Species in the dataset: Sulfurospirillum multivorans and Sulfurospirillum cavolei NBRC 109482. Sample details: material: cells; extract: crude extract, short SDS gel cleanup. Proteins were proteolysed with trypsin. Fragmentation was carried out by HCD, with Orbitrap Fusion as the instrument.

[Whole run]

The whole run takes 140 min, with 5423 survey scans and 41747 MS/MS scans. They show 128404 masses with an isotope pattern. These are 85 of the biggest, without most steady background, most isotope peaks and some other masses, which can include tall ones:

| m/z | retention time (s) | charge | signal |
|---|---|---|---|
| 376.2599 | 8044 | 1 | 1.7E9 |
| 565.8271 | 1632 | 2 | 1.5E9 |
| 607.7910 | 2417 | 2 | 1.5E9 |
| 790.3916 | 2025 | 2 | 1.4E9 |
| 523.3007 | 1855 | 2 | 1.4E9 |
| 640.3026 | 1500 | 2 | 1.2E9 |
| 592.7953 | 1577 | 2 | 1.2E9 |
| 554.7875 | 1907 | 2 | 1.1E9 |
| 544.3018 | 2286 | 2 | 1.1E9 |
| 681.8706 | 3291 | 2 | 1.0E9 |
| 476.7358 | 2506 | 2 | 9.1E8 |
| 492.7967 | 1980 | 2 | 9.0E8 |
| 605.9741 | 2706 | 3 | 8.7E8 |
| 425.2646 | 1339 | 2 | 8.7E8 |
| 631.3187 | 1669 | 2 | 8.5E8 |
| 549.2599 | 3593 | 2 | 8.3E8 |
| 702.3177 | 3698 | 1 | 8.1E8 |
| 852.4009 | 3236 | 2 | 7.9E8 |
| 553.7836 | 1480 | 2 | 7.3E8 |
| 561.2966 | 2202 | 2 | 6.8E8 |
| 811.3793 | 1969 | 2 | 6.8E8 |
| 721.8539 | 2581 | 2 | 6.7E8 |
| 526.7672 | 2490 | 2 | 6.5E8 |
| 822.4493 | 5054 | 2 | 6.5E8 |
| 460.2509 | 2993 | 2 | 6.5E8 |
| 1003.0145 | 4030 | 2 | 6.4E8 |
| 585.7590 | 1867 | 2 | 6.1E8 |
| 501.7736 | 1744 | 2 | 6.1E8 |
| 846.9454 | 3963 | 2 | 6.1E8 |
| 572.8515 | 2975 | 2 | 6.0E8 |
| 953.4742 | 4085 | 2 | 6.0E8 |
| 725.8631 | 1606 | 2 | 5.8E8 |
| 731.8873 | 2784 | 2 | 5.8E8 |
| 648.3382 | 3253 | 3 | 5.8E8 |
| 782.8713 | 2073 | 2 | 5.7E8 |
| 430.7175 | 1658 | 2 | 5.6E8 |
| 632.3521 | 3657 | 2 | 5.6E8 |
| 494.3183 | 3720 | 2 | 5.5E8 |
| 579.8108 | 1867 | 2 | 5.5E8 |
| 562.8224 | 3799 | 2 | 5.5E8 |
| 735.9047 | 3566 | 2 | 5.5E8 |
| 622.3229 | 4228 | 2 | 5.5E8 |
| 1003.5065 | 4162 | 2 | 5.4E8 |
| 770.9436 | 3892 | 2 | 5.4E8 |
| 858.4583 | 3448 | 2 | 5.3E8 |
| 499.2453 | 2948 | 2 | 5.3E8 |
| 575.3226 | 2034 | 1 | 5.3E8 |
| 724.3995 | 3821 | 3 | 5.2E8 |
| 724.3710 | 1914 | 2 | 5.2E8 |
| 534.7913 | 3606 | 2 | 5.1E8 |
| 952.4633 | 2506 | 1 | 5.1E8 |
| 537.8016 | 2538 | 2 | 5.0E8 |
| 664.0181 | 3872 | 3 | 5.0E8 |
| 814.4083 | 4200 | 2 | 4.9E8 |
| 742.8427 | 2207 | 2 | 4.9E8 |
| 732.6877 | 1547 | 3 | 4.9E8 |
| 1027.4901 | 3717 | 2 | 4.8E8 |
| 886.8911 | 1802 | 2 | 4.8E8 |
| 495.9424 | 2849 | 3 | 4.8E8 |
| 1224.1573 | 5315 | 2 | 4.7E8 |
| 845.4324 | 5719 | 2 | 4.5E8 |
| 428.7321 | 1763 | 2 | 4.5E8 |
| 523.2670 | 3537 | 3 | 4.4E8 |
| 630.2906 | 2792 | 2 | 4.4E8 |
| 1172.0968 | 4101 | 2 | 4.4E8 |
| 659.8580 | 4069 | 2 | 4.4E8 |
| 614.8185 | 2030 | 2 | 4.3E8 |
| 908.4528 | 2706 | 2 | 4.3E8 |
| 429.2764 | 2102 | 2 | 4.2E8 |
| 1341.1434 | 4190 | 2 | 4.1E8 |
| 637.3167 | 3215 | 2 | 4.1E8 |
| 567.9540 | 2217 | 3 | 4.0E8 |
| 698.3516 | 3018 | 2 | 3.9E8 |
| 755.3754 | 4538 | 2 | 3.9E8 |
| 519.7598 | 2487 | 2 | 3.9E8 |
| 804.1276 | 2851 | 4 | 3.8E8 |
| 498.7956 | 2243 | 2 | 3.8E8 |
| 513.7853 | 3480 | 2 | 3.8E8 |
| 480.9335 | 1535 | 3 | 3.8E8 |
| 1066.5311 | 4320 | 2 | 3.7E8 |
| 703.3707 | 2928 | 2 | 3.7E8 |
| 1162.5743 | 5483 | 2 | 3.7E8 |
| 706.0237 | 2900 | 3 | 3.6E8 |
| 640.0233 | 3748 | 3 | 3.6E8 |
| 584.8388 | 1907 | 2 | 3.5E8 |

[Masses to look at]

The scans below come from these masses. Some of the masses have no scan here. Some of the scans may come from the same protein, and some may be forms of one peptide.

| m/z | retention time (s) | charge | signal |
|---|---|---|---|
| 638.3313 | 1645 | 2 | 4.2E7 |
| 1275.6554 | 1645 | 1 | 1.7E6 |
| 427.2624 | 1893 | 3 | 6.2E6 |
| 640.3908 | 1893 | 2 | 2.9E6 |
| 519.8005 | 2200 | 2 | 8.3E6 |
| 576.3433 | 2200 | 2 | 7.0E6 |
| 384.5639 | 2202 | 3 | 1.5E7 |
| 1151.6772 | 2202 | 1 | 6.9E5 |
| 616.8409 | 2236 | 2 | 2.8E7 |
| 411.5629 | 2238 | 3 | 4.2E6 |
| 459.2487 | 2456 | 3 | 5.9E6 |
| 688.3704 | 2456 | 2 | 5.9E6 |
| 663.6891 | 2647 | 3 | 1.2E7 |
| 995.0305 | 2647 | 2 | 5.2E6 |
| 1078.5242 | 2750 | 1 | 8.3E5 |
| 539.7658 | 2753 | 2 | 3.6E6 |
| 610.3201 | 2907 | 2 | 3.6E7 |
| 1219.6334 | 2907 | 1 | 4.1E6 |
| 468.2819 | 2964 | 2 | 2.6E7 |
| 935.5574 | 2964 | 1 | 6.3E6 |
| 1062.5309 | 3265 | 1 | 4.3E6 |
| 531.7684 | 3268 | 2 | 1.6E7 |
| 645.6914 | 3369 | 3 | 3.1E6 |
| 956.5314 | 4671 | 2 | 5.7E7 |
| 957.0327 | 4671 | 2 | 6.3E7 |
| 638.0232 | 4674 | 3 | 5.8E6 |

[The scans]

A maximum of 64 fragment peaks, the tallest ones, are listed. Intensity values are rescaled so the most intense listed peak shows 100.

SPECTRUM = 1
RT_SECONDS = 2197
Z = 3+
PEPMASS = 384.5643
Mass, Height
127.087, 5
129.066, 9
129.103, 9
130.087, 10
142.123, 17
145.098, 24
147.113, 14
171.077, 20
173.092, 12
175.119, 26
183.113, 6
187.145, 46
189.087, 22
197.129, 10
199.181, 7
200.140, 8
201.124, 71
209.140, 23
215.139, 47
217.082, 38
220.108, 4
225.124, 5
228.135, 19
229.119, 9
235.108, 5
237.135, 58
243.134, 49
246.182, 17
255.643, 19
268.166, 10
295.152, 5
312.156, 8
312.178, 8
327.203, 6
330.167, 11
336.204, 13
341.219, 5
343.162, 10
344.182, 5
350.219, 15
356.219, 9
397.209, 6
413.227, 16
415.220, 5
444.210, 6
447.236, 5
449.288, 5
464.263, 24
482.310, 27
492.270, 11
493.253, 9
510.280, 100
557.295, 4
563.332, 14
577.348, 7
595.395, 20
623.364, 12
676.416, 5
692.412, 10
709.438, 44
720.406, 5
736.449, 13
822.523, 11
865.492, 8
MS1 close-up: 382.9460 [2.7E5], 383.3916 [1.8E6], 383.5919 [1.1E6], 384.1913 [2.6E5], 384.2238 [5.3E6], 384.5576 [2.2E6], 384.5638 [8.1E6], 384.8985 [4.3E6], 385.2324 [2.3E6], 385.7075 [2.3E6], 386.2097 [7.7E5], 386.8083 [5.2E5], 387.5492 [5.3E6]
Best hit: ITDINLVHVK
Confidence: 0.99
Source protein: Carbonic anhydrase (cynT, A0AA86AN79)
Fragment matches: 147.113 is y1, 246.182 is y2, 482.310 is y4, 595.395 is y5, 709.438 is y6, 822.523 is y7, 215.139 is b2, 330.167 is b3, 557.295 is b5, 129.103 is y1-H2O, 130.087 is y1-NH3, 692.412 is y6-NH3, 197.129 is b2-H2O, 312.156 is b3-H2O, 187.145 is a2, 327.203 is int. NLV, 336.204 is int. VHV, 341.219 is int. INL, 343.162 is int. DIN, 350.219 is int. LVH, 444.210 is int. TDIN, 449.288 is int. LVHV, 464.263 is int. NLVH

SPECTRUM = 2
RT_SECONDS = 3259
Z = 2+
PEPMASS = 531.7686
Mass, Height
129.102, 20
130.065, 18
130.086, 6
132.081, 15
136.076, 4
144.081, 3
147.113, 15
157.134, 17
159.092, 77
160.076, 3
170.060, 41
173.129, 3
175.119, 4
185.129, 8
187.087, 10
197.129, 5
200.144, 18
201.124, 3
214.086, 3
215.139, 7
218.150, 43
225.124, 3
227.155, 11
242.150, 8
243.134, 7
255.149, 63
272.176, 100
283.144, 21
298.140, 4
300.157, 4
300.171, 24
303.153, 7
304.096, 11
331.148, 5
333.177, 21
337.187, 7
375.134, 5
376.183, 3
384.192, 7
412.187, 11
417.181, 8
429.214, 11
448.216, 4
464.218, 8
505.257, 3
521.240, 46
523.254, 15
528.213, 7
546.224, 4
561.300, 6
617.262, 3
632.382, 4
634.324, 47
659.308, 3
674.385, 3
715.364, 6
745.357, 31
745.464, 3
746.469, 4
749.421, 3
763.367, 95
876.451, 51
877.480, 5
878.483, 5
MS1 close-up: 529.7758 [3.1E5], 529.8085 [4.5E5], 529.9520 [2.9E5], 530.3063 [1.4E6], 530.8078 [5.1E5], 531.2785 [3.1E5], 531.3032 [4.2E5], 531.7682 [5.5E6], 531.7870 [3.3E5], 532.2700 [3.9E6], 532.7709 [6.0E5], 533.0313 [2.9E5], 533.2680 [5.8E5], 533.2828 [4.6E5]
Best hit: WLELGMDAK
Confidence: 0.99
Source protein: Carbonic anhydrase (cynT, A0AA86AN79)
Fragment matches: 147.113 is y1, 218.150 is y2, 333.177 is y3, 464.218 is y4, 521.240 is y5, 634.324 is y6, 763.367 is y7, 876.451 is y8, 300.171 is b2, 429.214 is b3, 129.102 is y1-H2O, 130.086 is y1-NH3, 201.124 is y2-NH3, 745.357 is y7-H2O, 272.176 is a2, 523.254 is parent-NH3++, 215.139 is int. LE-CO, 225.124 is int. LE-H2O, 243.134 is int. LE, 300.157 is int. ELG, 304.096 is int. GMD, 375.134 is int. GMDA, 417.181 is int. LGMD, 159.092 is W immonium

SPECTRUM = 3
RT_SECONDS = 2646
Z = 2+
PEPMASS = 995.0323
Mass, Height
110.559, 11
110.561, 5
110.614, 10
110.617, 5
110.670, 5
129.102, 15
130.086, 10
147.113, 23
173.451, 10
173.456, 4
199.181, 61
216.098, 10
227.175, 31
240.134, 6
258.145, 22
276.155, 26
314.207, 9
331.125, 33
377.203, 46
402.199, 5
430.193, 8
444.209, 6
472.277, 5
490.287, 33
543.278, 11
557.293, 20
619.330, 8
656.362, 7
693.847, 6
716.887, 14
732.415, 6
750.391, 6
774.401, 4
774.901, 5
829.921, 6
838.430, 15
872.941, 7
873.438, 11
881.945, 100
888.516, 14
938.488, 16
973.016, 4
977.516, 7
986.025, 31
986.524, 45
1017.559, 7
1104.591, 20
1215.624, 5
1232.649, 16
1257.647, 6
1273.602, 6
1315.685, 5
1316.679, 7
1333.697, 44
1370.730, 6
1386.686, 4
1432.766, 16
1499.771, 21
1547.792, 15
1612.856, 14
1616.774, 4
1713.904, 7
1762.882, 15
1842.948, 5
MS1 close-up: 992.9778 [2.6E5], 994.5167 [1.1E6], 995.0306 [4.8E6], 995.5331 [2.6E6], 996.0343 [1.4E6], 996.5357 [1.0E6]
Best hit: LISQDVTQSERLELTEK
Confidence: 0.99
Source protein: Carbonic anhydrase (cynT, A0AA86AN79)
Fragment matches: 147.113 is y1, 276.155 is y2, 377.203 is y3, 490.287 is y4, 619.330 is y5, 732.415 is y6, 888.516 is y7, 1017.559 is y8, 1104.591 is y9, 1232.649 is y10, 1333.697 is y11, 1432.766 is y12, 716.887 is y12++, 1547.792 is y13, 774.401 is y13++, 838.430 is y14++, 1762.882 is y15, 881.945 is y15++, 938.488 is y16++, 227.175 is b2, 314.207 is b3, 557.293 is b5, 656.362 is b6, 1257.647 is b11, 1370.730 is b12, 1499.771 is b13, 750.391 is b13++, 1612.856 is b14, 1713.904 is b15, 1842.948 is b16, 129.102 is y1-H2O, 130.086 is y1-NH3, 258.145 is y2-H2O, 472.277 is y4-H2O, 1215.624 is y10-NH3, 1315.685 is y11-H2O, 1316.679 is y11-NH3, 829.921 is y14-NH3++, 872.941 is y15-H2O++, 873.438 is y15-NH3++, 199.181 is a2, 986.025 is parent-H2O++, 986.524 is parent-NH3++, 216.098 is int. SQ, 331.125 is int. SQD, 430.193 is int. SQDV, 444.209 is int. ISQD, 774.901 is y13++ 13C

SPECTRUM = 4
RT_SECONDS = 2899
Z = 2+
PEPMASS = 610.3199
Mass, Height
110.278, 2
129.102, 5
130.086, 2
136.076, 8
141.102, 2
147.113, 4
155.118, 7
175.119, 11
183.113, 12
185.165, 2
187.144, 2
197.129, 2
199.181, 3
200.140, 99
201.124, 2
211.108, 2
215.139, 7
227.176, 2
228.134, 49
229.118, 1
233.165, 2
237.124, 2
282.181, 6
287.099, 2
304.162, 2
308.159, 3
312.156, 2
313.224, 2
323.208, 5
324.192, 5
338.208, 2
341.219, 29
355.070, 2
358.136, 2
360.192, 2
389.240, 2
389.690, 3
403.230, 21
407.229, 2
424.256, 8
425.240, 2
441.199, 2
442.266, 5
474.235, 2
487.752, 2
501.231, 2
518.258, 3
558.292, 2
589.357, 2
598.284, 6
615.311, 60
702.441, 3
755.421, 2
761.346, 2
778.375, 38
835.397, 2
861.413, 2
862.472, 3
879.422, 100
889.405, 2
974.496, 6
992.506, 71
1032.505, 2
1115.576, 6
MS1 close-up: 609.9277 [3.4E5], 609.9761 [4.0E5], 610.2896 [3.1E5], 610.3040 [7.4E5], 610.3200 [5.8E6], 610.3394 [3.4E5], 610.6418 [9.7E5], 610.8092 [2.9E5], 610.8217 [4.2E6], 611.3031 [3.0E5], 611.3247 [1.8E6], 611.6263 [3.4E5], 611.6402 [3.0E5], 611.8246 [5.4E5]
Best hit: NLLTYPDVER
Confidence: 0.99
Source protein: Carbonic anhydrase (cynT, A0AA86AN79)
Fragment matches: 175.119 is y1, 304.162 is y2, 403.230 is y3, 518.258 is y4, 615.311 is y5, 308.159 is y5++, 778.375 is y6, 389.690 is y6++, 879.422 is y7, 992.506 is y8, 228.134 is b2, 341.219 is b3, 442.266 is b4, 501.231 is y4-NH3, 598.284 is y5-NH3, 761.346 is y6-NH3, 861.413 is y7-H2O, 974.496 is y8-H2O, 487.752 is y8-H2O++, 211.108 is b2-NH3, 323.208 is b3-H2O, 324.192 is b3-NH3, 424.256 is b4-H2O, 425.240 is b4-NH3, 200.140 is a2, 313.224 is a3, 187.144 is int. LT-CO, 197.129 is int. LT-H2O, 199.181 is int. LL-CO, 201.124 is int. VE-CO, 215.139 is int. LT, 227.176 is int. LL, 229.118 is int. VE, 312.156 is int. PDV, 441.199 is int. PDVE, 136.076 is Y immonium

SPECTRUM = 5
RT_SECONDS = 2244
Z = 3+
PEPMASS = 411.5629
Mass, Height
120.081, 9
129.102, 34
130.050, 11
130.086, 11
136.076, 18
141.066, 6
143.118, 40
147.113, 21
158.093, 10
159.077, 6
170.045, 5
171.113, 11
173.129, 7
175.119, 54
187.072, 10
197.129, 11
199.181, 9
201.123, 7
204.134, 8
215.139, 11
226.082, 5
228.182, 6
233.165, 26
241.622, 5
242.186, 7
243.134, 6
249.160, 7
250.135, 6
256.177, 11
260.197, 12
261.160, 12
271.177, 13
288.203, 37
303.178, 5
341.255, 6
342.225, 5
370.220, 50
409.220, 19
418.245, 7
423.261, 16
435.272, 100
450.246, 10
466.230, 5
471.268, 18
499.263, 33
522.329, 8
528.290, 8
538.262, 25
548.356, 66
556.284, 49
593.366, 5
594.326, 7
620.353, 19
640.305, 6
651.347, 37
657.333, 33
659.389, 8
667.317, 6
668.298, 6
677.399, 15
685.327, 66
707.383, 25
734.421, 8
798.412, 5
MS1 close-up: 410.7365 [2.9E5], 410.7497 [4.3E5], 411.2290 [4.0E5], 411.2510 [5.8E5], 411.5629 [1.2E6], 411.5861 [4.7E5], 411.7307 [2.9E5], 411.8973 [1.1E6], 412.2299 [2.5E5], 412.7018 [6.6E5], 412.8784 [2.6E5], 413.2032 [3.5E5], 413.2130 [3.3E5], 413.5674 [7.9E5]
Best hit: RVNEGELFIR
Confidence: 0.99
Source protein: Carbonic anhydrase (cynT, A0AA86AN79)
Fragment matches: 175.119 is y1, 288.203 is y2, 435.272 is y3, 548.356 is y4, 677.399 is y5, 734.421 is y6, 256.177 is b2, 370.220 is b3, 499.263 is b4, 250.135 is b4++, 556.284 is b5, 685.327 is b6, 798.412 is b7, 158.093 is y1-NH3, 271.177 is y2-NH3, 418.245 is y3-NH3, 659.389 is y5-H2O, 120.081 is b2-NH3++, 241.622 is b4-NH3++, 667.317 is b6-H2O, 668.298 is b6-NH3, 228.182 is a2, 342.225 is a3, 471.268 is a4, 528.290 is a5, 657.333 is a6, 159.077 is int. EG-CO, 187.072 is int. EG, 215.139 is int. EL-CO, 233.165 is int. LF-CO, 243.134 is int. EL, 261.160 is int. LF
Probable co-eluting peptide: LKVPSNAVYLK (3+, m/z 411.25): 147.113 is y1, 242.186 is b2, 260.197 is y2, 341.255 is b3, 423.261 is y3, 522.329 is y4, 593.366 is y5

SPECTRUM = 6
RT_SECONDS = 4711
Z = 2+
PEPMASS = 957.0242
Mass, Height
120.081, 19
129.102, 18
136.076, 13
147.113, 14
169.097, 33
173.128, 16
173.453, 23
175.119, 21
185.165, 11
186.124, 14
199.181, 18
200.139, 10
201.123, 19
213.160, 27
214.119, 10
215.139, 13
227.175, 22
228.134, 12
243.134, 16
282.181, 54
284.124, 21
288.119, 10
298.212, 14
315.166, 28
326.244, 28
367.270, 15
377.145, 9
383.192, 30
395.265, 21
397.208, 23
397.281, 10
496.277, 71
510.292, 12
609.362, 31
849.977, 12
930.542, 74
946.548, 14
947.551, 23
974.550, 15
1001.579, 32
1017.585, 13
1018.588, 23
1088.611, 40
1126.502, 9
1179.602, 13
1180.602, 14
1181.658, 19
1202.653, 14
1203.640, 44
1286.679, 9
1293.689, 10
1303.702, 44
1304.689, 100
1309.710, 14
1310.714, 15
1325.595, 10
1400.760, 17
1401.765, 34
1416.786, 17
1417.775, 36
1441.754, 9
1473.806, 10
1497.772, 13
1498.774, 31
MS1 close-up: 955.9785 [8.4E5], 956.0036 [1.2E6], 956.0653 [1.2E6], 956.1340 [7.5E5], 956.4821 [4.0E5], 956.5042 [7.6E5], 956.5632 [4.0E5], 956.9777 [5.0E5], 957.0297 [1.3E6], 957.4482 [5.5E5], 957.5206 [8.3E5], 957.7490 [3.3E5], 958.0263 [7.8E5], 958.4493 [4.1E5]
Best hit: VDPALITN[Deamidated]SAPGELFVLR
Confidence: 0.99
Source protein: Carbonic anhydrase (cynT, A0AA86AN79)
Fragment matches: 175.119 is y1, 930.542 is y8, 1001.579 is y9, 1088.611 is y10, 1203.640 is y11, 1304.689 is y12, 1417.775 is y13, 849.977 is y16++, 383.192 is b4, 496.277 is b5, 609.362 is b6, 1286.679 is y12-H2O, 282.181 is int. PAL, 284.124 is int. DPA, 298.212 is int. ALI, 395.265 is int. PALI, 397.208 is int. DPAL, 120.081 is F immonium

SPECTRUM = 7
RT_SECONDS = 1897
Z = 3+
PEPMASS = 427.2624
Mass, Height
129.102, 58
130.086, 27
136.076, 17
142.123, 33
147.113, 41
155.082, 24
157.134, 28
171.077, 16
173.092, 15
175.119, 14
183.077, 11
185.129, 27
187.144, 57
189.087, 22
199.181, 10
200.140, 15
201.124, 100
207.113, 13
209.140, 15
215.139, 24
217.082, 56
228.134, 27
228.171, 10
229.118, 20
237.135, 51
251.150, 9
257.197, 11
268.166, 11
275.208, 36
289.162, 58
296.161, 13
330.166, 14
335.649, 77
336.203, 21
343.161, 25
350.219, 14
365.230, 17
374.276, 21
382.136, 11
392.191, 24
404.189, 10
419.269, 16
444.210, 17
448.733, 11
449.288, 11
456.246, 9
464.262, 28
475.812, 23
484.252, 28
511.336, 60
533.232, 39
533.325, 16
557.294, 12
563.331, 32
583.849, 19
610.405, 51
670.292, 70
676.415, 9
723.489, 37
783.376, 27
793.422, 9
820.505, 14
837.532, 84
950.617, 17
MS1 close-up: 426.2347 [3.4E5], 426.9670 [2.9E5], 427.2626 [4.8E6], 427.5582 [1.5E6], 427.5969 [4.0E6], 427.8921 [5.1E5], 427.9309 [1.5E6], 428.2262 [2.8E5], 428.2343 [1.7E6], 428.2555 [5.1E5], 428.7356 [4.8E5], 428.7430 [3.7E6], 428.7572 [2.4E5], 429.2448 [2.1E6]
Compared with scan 1, the neutral mass is about 128.09 Da heavier. Recurring here: scan 1's b2, b3, b5 and y1. Moved by the same mass: that scan's y2 to 374.276 (y3 here), y4 to 610.405 (y5 here), y5 to 723.489 (y6 here), y6 to 837.532 (y7 here), y7 to 950.617 (y8 here).
Best hit: ITDINLVHVKK
Confidence: 0.99
Source protein: Carbonic anhydrase (cynT, A0AA86AN79)
Fragment matches: 147.113 is y1, 275.208 is y2, 374.276 is y3, 511.336 is y4, 610.405 is y5, 723.489 is y6, 837.532 is y7, 419.269 is y7++, 950.617 is y8, 475.812 is y8++, 533.325 is y9++, 583.849 is y10++, 215.139 is b2, 330.166 is b3, 557.294 is b5, 129.102 is y1-H2O, 130.086 is y1-NH3, 257.197 is y2-H2O, 820.505 is y7-NH3, 187.144 is a2, 336.203 is int. VHV, 343.161 is int. DIN, 350.219 is int. LVH, 365.230 is int. HVK, 444.210 is int. TDIN, 449.288 is int. LVHV, 456.246 is int. DINL, 464.262 is int. NLVH

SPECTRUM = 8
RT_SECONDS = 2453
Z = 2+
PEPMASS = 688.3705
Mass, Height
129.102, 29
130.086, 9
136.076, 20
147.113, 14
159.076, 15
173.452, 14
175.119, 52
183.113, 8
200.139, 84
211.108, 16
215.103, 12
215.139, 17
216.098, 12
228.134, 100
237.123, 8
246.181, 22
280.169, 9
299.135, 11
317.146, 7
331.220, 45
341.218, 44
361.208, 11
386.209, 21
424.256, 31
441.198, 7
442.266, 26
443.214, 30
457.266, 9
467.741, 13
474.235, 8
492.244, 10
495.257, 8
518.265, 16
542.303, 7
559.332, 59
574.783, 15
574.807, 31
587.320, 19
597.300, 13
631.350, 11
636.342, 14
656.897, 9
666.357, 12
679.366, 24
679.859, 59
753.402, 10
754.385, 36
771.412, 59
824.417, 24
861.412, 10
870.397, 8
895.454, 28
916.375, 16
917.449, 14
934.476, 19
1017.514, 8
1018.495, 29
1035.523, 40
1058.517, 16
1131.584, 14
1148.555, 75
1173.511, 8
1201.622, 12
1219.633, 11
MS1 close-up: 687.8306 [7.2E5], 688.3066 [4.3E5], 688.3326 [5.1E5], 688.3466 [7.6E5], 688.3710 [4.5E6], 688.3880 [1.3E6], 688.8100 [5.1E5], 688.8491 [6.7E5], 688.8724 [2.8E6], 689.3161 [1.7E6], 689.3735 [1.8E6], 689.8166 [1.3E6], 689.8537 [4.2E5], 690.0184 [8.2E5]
Compared with scan 4, this peptide measures about 156.10 Da heavier. The peaks in common include scan 4's b2, b3, b4 and y1. Shifted by that mass, divided by the ion's charge: scan 4's y3 to 559.332 (y4 here), y5 to 771.412 (y6 here), y5++ to 386.209 (y6++ here), y6 to 934.476 (y7 here), y6++ to 467.741 (y7++ here).
Best hit: NLLTYPDVERR
Confidence: 0.99
Source protein: Carbonic anhydrase (cynT, A0AA86AN79)
Fragment matches: 175.119 is y1, 331.220 is y2, 559.332 is y4, 771.412 is y6, 386.209 is y6++, 934.476 is y7, 467.741 is y7++, 1035.523 is y8, 518.265 is y8++, 574.807 is y9++, 631.350 is y10++, 228.134 is b2, 341.218 is b3, 442.266 is b4, 1201.622 is b10, 542.303 is y4-NH3, 753.402 is y6-H2O, 754.385 is y6-NH3, 917.449 is y7-NH3, 1017.514 is y8-H2O, 1018.495 is y8-NH3, 1131.584 is y9-NH3, 211.108 is b2-NH3, 424.256 is b4-H2O, 587.320 is b5-H2O, 200.139 is a2, 679.366 is parent-H2O++, 679.859 is parent-NH3++, 215.103 is int. DV, 215.139 is int. LT, 441.198 is int. PDVE, 597.300 is int. PDVER, 136.076 is Y immonium

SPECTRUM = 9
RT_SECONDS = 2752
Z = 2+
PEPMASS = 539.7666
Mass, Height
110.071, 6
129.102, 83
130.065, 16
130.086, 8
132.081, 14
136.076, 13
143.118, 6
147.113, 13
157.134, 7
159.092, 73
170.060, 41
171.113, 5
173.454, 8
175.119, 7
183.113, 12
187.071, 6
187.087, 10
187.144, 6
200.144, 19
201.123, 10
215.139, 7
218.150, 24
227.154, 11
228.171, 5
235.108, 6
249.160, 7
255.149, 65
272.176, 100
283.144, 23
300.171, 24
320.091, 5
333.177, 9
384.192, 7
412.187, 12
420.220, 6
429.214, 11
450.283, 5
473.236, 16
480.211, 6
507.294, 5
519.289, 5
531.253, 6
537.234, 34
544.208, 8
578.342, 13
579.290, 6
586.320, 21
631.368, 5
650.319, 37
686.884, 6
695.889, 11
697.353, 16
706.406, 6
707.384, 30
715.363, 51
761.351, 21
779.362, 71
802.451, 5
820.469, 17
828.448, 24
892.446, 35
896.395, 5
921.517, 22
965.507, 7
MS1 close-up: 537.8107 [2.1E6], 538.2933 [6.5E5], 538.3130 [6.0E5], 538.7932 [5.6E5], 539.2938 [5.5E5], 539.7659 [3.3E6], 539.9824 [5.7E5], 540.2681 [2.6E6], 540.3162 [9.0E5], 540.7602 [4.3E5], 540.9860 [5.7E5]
Compared with scan 2, the neutral mass is about 16.00 Da heavier. Shared peaks include scan 2's b2, b3, y1, y2 and y3. Shifted by that mass: scan 2's y4 to 480.211, y5 to 537.234, y6 to 650.319, y7 to 779.362, y8 to 892.446.
Best hit: WLELGM[Oxidation]DAK
Confidence: 0.99
Source protein: Carbonic anhydrase (cynT, A0AA86AN79)
Fragment matches: 147.113 is y1, 218.150 is y2, 333.177 is y3, 480.211 is y4, 537.234 is y5, 650.319 is y6, 779.362 is y7, 892.446 is y8, 300.171 is b2, 429.214 is b3, 129.102 is y1-H2O, 130.086 is y1-NH3, 201.123 is y2-NH3, 473.236 is y5-CH4SO, 586.320 is y6-CH4SO, 715.363 is y7-CH4SO, 761.351 is y7-H2O, 828.448 is y8-CH4SO, 272.176 is a2, 531.253 is parent-NH3++, 143.118 is int. LG-CO, 171.113 is int. LG, 187.071 is int. DA, 320.091 is int. GM[Oxidation]D, 159.092 is W immonium

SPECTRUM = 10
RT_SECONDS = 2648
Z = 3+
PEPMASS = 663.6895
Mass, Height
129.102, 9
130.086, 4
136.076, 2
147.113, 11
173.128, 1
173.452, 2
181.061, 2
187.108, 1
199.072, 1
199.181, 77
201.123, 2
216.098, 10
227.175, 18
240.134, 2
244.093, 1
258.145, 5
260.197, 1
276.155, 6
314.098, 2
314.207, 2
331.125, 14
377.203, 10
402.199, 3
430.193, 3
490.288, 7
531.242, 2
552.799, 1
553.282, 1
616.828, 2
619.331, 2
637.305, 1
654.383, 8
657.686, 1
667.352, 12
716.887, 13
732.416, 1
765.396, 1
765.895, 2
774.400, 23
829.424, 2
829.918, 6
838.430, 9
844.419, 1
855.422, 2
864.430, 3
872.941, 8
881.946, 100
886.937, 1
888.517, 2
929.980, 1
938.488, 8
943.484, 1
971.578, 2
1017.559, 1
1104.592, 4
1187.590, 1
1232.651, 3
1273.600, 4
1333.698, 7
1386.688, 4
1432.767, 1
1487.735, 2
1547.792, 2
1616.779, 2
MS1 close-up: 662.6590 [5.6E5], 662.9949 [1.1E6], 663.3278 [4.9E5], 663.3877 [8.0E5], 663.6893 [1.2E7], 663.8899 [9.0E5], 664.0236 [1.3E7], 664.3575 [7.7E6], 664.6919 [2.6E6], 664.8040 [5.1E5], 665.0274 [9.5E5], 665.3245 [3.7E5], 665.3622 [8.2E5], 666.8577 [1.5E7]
The same neutral mass as scan 3, at another charge and at about the same time. The peaks in common include scan 3's y11, y12, y12++, y13, y13++, y14++, y15++ and y16++.
Best hit: LISQDVTQSERLELTEK
Confidence: 0.99
Source protein: Carbonic anhydrase (cynT, A0AA86AN79)
Fragment matches: 147.113 is y1, 276.155 is y2, 377.203 is y3, 490.288 is y4, 619.331 is y5, 732.416 is y6, 888.517 is y7, 1017.559 is y8, 1104.592 is y9, 552.799 is y9++, 1232.651 is y10, 616.828 is y10++, 1333.698 is y11, 667.352 is y11++, 1432.767 is y12, 716.887 is y12++, 1547.792 is y13, 774.400 is y13++, 838.430 is y14++, 881.946 is y15++, 938.488 is y16++, 227.175 is b2, 314.207 is b3, 129.102 is y1-H2O, 130.086 is y1-NH3, 258.145 is y2-H2O, 765.396 is y13-H2O++, 829.424 is y14-H2O++, 829.918 is y14-NH3++, 872.941 is y15-H2O++, 929.980 is y16-NH3++, 199.181 is a2, 657.686 is parent-H2O+++, 173.128 is int. IS-CO, 201.123 is int. IS, 216.098 is int. SQ, 244.093 is int. QD, 331.125 is int. SQD, 430.193 is int. SQDV, 765.895 is y13-H2O++ 13C

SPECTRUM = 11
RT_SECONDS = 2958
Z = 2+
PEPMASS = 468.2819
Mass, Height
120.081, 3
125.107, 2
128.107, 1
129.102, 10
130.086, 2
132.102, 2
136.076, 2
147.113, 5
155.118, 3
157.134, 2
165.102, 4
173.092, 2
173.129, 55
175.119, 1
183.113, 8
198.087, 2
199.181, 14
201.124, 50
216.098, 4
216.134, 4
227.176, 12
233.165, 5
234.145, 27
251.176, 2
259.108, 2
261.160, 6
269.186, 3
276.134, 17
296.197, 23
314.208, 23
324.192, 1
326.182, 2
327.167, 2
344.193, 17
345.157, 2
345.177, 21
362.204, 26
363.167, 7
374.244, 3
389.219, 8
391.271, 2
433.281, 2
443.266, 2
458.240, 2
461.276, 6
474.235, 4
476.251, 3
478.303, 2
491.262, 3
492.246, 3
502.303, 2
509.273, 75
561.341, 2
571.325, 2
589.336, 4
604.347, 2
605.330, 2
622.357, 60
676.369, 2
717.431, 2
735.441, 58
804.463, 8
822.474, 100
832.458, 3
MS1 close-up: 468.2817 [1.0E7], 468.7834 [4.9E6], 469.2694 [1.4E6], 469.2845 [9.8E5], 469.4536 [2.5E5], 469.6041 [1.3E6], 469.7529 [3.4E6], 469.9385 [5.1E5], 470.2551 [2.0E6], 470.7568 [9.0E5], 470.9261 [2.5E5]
Best hit: ISLLFQSK
Confidence: 0.99
Source protein: Carbonic anhydrase (cynT, A0AA86AN79)
Fragment matches: 147.113 is y1, 234.145 is y2, 362.204 is y3, 509.273 is y4, 622.357 is y5, 735.441 is y6, 822.474 is y7, 201.124 is b2, 314.208 is b3, 129.102 is y1-H2O, 130.086 is y1-NH3, 216.134 is y2-H2O, 344.193 is y3-H2O, 345.177 is y3-NH3, 491.262 is y4-H2O, 492.246 is y4-NH3, 604.347 is y5-H2O, 605.330 is y5-NH3, 717.431 is y6-H2O, 804.463 is y7-H2O, 183.113 is b2-H2O, 296.197 is b3-H2O, 173.129 is a2, 198.087 is int. QS-H2O, 199.181 is int. LL-CO, 216.098 is int. QS, 227.176 is int. LL, 233.165 is int. LF-CO, 261.160 is int. LF, 276.134 is int. FQ, 345.157 is int. FQS-H2O, 363.167 is int. FQS, 374.244 is int. LLF, 389.219 is int. LFQ, 461.276 is int. SLLF, 476.251 is int. LFQS, 502.303 is int. LLFQ, 120.081 is F immonium

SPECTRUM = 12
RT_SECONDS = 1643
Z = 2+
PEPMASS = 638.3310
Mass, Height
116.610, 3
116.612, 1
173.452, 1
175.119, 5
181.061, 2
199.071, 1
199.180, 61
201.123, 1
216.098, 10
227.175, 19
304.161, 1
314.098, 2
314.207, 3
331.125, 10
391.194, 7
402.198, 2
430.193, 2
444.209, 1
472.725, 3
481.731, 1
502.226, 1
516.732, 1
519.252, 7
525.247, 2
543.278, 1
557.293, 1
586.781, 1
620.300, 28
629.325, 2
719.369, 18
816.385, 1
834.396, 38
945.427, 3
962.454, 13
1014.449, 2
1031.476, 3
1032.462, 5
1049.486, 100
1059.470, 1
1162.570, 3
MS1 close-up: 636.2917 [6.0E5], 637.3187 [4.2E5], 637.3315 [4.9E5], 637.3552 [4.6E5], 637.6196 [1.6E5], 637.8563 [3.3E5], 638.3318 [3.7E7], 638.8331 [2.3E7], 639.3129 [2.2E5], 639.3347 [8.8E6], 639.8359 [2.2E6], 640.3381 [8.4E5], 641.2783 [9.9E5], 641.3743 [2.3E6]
Relative to scan 10, the neutral mass is about 713.40 Da lighter. Shared peaks include that scan's b2 and b3. Shifted by that mass: scan 10's y7 to 175.119 (y1 here), y8 to 304.161 (y2 here), y9 to 391.194 (y3 here), y10 to 519.252 (y4 here), y11 to 620.300 (y5 here).
Best hit: LISQDVTQSER
Confidence: 0.99
Source protein: Carbonic anhydrase (cynT, A0AA86AN79)
Fragment matches: 175.119 is y1, 304.161 is y2, 391.194 is y3, 519.252 is y4, 620.300 is y5, 719.369 is y6, 834.396 is y7, 962.454 is y8, 481.731 is y8++, 1049.486 is y9, 525.247 is y9++, 1162.570 is y10, 227.175 is b2, 314.207 is b3, 557.293 is b5, 502.226 is y4-NH3, 816.385 is y7-H2O, 945.427 is y8-NH3, 472.725 is y8-H2O++, 1031.476 is y9-H2O, 1032.462 is y9-NH3, 516.732 is y9-NH3++, 199.180 is a2, 629.325 is parent-H2O++, 201.123 is int. IS, 216.098 is int. SQ, 331.125 is int. SQD, 430.193 is int. SQDV, 444.209 is int. ISQD

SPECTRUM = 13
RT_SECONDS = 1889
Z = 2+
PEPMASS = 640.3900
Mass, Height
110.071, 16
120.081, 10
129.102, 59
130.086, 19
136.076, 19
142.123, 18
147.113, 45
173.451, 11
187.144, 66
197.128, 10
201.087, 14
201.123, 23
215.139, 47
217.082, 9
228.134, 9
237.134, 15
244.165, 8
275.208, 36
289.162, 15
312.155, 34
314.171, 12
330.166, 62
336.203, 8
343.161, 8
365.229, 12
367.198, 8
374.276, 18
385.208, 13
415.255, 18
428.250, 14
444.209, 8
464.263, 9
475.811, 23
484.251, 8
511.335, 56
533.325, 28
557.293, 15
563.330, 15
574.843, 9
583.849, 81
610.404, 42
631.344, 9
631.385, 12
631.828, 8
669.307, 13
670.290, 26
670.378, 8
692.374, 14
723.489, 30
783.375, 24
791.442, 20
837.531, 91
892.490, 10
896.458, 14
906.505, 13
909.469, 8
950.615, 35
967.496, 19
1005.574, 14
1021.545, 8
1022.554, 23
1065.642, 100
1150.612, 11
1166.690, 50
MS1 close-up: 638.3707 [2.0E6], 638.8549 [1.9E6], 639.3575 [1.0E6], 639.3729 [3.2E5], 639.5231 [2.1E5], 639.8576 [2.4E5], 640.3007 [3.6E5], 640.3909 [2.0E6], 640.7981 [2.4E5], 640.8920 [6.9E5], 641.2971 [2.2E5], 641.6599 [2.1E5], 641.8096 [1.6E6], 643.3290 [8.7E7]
The same neutral mass as scan 7, at another charge and at about the same time. The peaks in common include scan 7's y4, y5, y6, y7, y8, y8++, y9++ and y10++.
Best hit: ITDINLVHVKK
Confidence: 0.99
Source protein: Carbonic anhydrase (cynT, A0AA86AN79)
Fragment matches: 147.113 is y1, 275.208 is y2, 374.276 is y3, 511.335 is y4, 610.404 is y5, 723.489 is y6, 837.531 is y7, 950.615 is y8, 475.811 is y8++, 1065.642 is y9, 533.325 is y9++, 1166.690 is y10, 583.849 is y10++, 215.139 is b2, 330.166 is b3, 557.293 is b5, 670.378 is b6, 906.505 is b8, 1005.574 is b9, 129.102 is y1-H2O, 130.086 is y1-NH3, 574.843 is y10-H2O++, 197.128 is b2-H2O, 312.155 is b3-H2O, 187.144 is a2, 631.385 is parent-H2O++, 217.082 is int. TD, 228.134 is int. IN, 237.134 is int. VH, 336.203 is int. VHV, 343.161 is int. DIN, 365.229 is int. HVK, 444.209 is int. TDIN, 464.263 is int. NLVH, 110.071 is H immonium

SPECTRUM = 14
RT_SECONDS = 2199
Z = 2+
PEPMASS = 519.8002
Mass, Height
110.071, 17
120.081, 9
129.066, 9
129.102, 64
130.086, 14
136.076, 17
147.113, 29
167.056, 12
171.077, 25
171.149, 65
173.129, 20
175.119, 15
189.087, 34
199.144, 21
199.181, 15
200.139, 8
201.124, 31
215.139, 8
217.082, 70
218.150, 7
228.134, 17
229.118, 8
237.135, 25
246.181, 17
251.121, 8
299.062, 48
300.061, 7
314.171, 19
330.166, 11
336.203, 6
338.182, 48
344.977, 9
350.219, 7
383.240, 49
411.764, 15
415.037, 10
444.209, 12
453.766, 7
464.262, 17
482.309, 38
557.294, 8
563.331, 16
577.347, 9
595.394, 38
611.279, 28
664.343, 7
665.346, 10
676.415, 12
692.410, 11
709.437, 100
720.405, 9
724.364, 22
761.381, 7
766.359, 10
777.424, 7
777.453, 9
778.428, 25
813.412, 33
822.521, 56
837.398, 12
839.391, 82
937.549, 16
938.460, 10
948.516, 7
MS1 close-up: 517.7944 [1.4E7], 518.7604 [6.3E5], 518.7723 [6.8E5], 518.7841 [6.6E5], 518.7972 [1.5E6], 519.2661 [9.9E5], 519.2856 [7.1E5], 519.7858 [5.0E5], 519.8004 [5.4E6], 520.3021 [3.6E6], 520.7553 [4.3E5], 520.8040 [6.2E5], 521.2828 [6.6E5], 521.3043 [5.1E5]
Against scan 1, this peptide measures about 113.09 Da lighter. Recurring here: scan 1's y1, y2, y4, y5, y6 and y7. Shifted by that mass: that scan's b3 to 217.082 (b2 here), b5 to 444.209 (b4 here).
Best hit: TDINLVHVK
Confidence: 0.99
Source protein: Carbonic anhydrase (cynT, A0AA86AN79)
Fragment matches: 147.113 is y1, 246.181 is y2, 383.240 is y3, 482.309 is y4, 595.394 is y5, 709.437 is y6, 822.521 is y7, 411.764 is y7++, 937.549 is y8, 217.082 is b2, 330.166 is b3, 444.209 is b4, 557.294 is b5, 129.102 is y1-H2O, 130.086 is y1-NH3, 692.410 is y6-NH3, 189.087 is a2, 336.203 is int. VHV, 350.219 is int. LVH, 464.262 is int. NLVH, 110.071 is H immonium

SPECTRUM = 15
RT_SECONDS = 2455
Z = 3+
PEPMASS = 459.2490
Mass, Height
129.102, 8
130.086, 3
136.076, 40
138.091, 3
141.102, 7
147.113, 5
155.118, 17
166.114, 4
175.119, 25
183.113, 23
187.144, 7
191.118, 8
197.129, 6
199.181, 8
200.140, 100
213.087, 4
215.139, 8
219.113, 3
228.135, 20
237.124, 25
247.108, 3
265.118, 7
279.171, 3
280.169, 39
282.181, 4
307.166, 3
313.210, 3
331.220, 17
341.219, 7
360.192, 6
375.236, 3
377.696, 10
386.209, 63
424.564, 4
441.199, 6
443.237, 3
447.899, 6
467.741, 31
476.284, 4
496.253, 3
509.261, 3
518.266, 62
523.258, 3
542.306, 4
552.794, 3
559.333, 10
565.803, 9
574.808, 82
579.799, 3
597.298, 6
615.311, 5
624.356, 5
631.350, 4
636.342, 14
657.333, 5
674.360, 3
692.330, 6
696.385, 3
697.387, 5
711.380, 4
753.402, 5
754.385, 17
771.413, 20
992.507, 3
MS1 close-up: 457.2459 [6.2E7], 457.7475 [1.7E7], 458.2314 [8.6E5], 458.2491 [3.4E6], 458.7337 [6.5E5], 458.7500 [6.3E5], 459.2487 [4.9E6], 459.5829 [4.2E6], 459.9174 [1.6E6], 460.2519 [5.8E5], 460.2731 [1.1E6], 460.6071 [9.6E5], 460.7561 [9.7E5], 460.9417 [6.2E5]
Same neutral mass as scan 8, in a different charge state and at about the same time. Shared peaks include that scan's y2, y4, y6, y6++, y7++, y8++, y9++ and y10++.
Best hit: NLLTYPDVERR
Confidence: 0.99
Source protein: Carbonic anhydrase (cynT, A0AA86AN79)
Fragment matches: 175.119 is y1, 331.220 is y2, 166.114 is y2++, 559.333 is y4, 280.169 is y4++, 674.360 is y5, 771.413 is y6, 386.209 is y6++, 467.741 is y7++, 518.266 is y8++, 574.808 is y9++, 631.350 is y10++, 228.135 is b2, 341.219 is b3, 313.210 is y2-H2O, 443.237 is y3-NH3, 542.306 is y4-NH3, 657.333 is y5-NH3, 753.402 is y6-H2O, 754.385 is y6-NH3, 377.696 is y6-NH3++, 509.261 is y8-H2O++, 565.803 is y9-H2O++, 200.140 is a2, 187.144 is int. LT-CO, 197.129 is int. LT-H2O, 213.087 is int. PD, 215.139 is int. LT, 237.124 is int. TY-CO, 247.108 is int. TY-H2O, 265.118 is int. TY, 441.199 is int. PDVE, 597.298 is int. PDVER, 136.076 is Y immonium

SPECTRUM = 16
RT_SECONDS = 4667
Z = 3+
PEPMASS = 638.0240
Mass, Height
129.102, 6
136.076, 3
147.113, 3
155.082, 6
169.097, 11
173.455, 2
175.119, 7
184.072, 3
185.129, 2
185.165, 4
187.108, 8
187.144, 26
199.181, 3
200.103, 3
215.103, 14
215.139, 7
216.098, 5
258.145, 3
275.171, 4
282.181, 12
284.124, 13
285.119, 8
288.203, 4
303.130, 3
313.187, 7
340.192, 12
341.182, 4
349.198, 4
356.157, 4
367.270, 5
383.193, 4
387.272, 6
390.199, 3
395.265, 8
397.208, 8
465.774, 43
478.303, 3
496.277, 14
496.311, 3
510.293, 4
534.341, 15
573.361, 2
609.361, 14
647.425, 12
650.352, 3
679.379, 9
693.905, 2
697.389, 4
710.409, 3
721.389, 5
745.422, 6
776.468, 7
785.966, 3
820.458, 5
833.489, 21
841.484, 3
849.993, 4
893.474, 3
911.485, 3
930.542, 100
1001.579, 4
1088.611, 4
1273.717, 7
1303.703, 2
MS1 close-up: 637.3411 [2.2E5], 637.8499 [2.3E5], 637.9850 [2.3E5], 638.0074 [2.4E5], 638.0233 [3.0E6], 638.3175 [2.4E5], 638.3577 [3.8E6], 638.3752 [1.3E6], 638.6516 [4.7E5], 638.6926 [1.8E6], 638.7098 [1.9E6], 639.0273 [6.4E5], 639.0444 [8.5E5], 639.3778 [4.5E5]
Against scan 6, this peptide measures about 0.98 Da lighter. Shared peaks include scan 6's b4, b5, b6, y1, y8, y9 and y10. Moved by the same mass: that scan's y12 to 1303.703.
Best hit: VDPALITNSAPGELFVLR
Confidence: 0.99
Source protein: Carbonic anhydrase (cynT, A0AA86AN79)
Fragment matches: 175.119 is y1, 288.203 is y2, 387.272 is y3, 534.341 is y4, 647.425 is y5, 776.468 is y6, 833.489 is y7, 930.542 is y8, 465.774 is y8++, 1001.579 is y9, 1088.611 is y10, 1303.703 is y12, 215.103 is b2, 383.193 is b4, 496.277 is b5, 609.361 is b6, 710.409 is b7, 911.485 is b9, 893.474 is b9-H2O, 187.108 is a2, 155.082 is int. PG, 169.097 is int. PA, 185.129 is int. AL, 216.098 is int. TN, 282.181 is int. PAL, 284.124 is int. DPA, 285.119 is int. TNS-H2O, 303.130 is int. TNS, 395.265 is int. PALI, 397.208 is int. DPAL, 496.311 is int. PALIT
Probable co-eluting peptide: TIQALIPDKIVAFIDQK (3+, m/z 638.38): 147.113 is y1, 215.139 is b2, 275.171 is y2, 390.199 is y3, 650.352 is y5, 721.389 is y6, 820.458 is y7, 1273.717 is y11

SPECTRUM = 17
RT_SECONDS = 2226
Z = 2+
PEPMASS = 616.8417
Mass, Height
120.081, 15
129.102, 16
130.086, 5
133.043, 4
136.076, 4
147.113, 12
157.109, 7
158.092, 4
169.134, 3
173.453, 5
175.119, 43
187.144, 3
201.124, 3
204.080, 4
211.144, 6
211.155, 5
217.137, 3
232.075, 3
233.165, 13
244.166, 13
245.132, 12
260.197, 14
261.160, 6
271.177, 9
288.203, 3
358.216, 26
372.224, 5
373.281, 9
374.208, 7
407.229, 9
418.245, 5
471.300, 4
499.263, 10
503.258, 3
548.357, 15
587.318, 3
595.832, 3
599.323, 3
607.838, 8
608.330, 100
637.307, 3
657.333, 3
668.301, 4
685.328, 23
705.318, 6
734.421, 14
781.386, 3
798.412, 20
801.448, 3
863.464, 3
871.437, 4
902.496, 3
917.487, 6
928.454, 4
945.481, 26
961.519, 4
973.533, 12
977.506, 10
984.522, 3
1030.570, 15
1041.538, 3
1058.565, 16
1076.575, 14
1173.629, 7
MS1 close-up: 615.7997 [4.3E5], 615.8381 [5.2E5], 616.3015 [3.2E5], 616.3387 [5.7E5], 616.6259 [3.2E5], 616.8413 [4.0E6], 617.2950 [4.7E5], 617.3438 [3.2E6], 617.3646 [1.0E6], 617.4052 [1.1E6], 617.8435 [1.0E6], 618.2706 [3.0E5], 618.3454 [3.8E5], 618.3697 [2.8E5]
The same neutral mass as scan 5, in a different charge state and at about the same time. Shared peaks include that scan's b4, b6, b7, y1, y2, y4 and y6.
Best hit: RVNEGELFIR
Confidence: 0.99
Source protein: Carbonic anhydrase (cynT, A0AA86AN79)
Fragment matches: 175.119 is y1, 288.203 is y2, 548.357 is y4, 734.421 is y6, 863.464 is y7, 977.506 is y8, 1076.575 is y9, 499.263 is b4, 685.328 is b6, 798.412 is b7, 945.481 is b8, 1058.565 is b9, 157.109 is y1-H2O, 158.092 is y1-NH3, 271.177 is y2-NH3, 418.245 is y3-NH3, 668.301 is b6-NH3, 781.386 is b7-NH3, 928.454 is b8-NH3, 1041.538 is b9-NH3, 657.333 is a6, 917.487 is a8, 1030.570 is a9, 607.838 is parent-H2O++, 608.330 is parent-NH3++, 233.165 is int. LF-CO, 261.160 is int. LF, 120.081 is F immonium

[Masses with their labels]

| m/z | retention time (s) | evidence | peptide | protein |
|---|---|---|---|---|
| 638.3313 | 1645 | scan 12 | LISQDVTQSER | cynT |
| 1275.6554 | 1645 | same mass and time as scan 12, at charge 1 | LISQDVTQSER | cynT |
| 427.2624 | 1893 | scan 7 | ITDINLVHVKK | cynT |
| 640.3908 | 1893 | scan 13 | ITDINLVHVKK | cynT |
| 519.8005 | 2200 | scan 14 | TDINLVHVK | cynT |
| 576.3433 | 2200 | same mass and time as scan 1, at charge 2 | ITDINLVHVK | cynT |
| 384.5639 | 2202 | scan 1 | ITDINLVHVK | cynT |
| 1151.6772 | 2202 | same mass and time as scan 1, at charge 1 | ITDINLVHVK | cynT |
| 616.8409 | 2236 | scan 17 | RVNEGELFIR | cynT |
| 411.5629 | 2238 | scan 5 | RVNEGELFIR | cynT |
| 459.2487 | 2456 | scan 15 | NLLTYPDVERR | cynT |
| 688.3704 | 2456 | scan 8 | NLLTYPDVERR | cynT |
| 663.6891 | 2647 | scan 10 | LISQDVTQSERLELTEK | cynT |
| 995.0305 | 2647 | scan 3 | LISQDVTQSERLELTEK | cynT |
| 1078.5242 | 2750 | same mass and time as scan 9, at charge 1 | WLELGM[Oxidation]DAK | cynT |
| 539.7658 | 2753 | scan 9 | WLELGM[Oxidation]DAK | cynT |
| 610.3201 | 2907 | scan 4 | NLLTYPDVER | cynT |
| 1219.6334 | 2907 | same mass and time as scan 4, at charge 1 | NLLTYPDVER | cynT |
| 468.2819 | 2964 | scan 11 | ISLLFQSK | cynT |
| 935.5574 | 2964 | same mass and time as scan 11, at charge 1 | ISLLFQSK | cynT |
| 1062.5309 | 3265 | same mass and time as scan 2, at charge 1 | WLELGMDAK | cynT |
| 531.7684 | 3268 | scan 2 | WLELGMDAK | cynT |
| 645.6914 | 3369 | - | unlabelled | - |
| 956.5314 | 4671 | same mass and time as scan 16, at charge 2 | VDPALITNSAPGELFVLR | cynT |
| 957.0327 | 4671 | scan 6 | VDPALITN[Deamidated]SAPGELFVLR | cynT |
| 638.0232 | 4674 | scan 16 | VDPALITNSAPGELFVLR | cynT |

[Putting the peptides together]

- Scans 1, 2, 3, 4, 5, 6, 7, 8, 9, 10, 11, 12, 13, 14, 15, 16 and 17: 11 peptides of Carbonic anhydrase (cynT, A0AA86AN79). These scans cover residues 48-65, 117-136 and 143-187 of its 216 residues.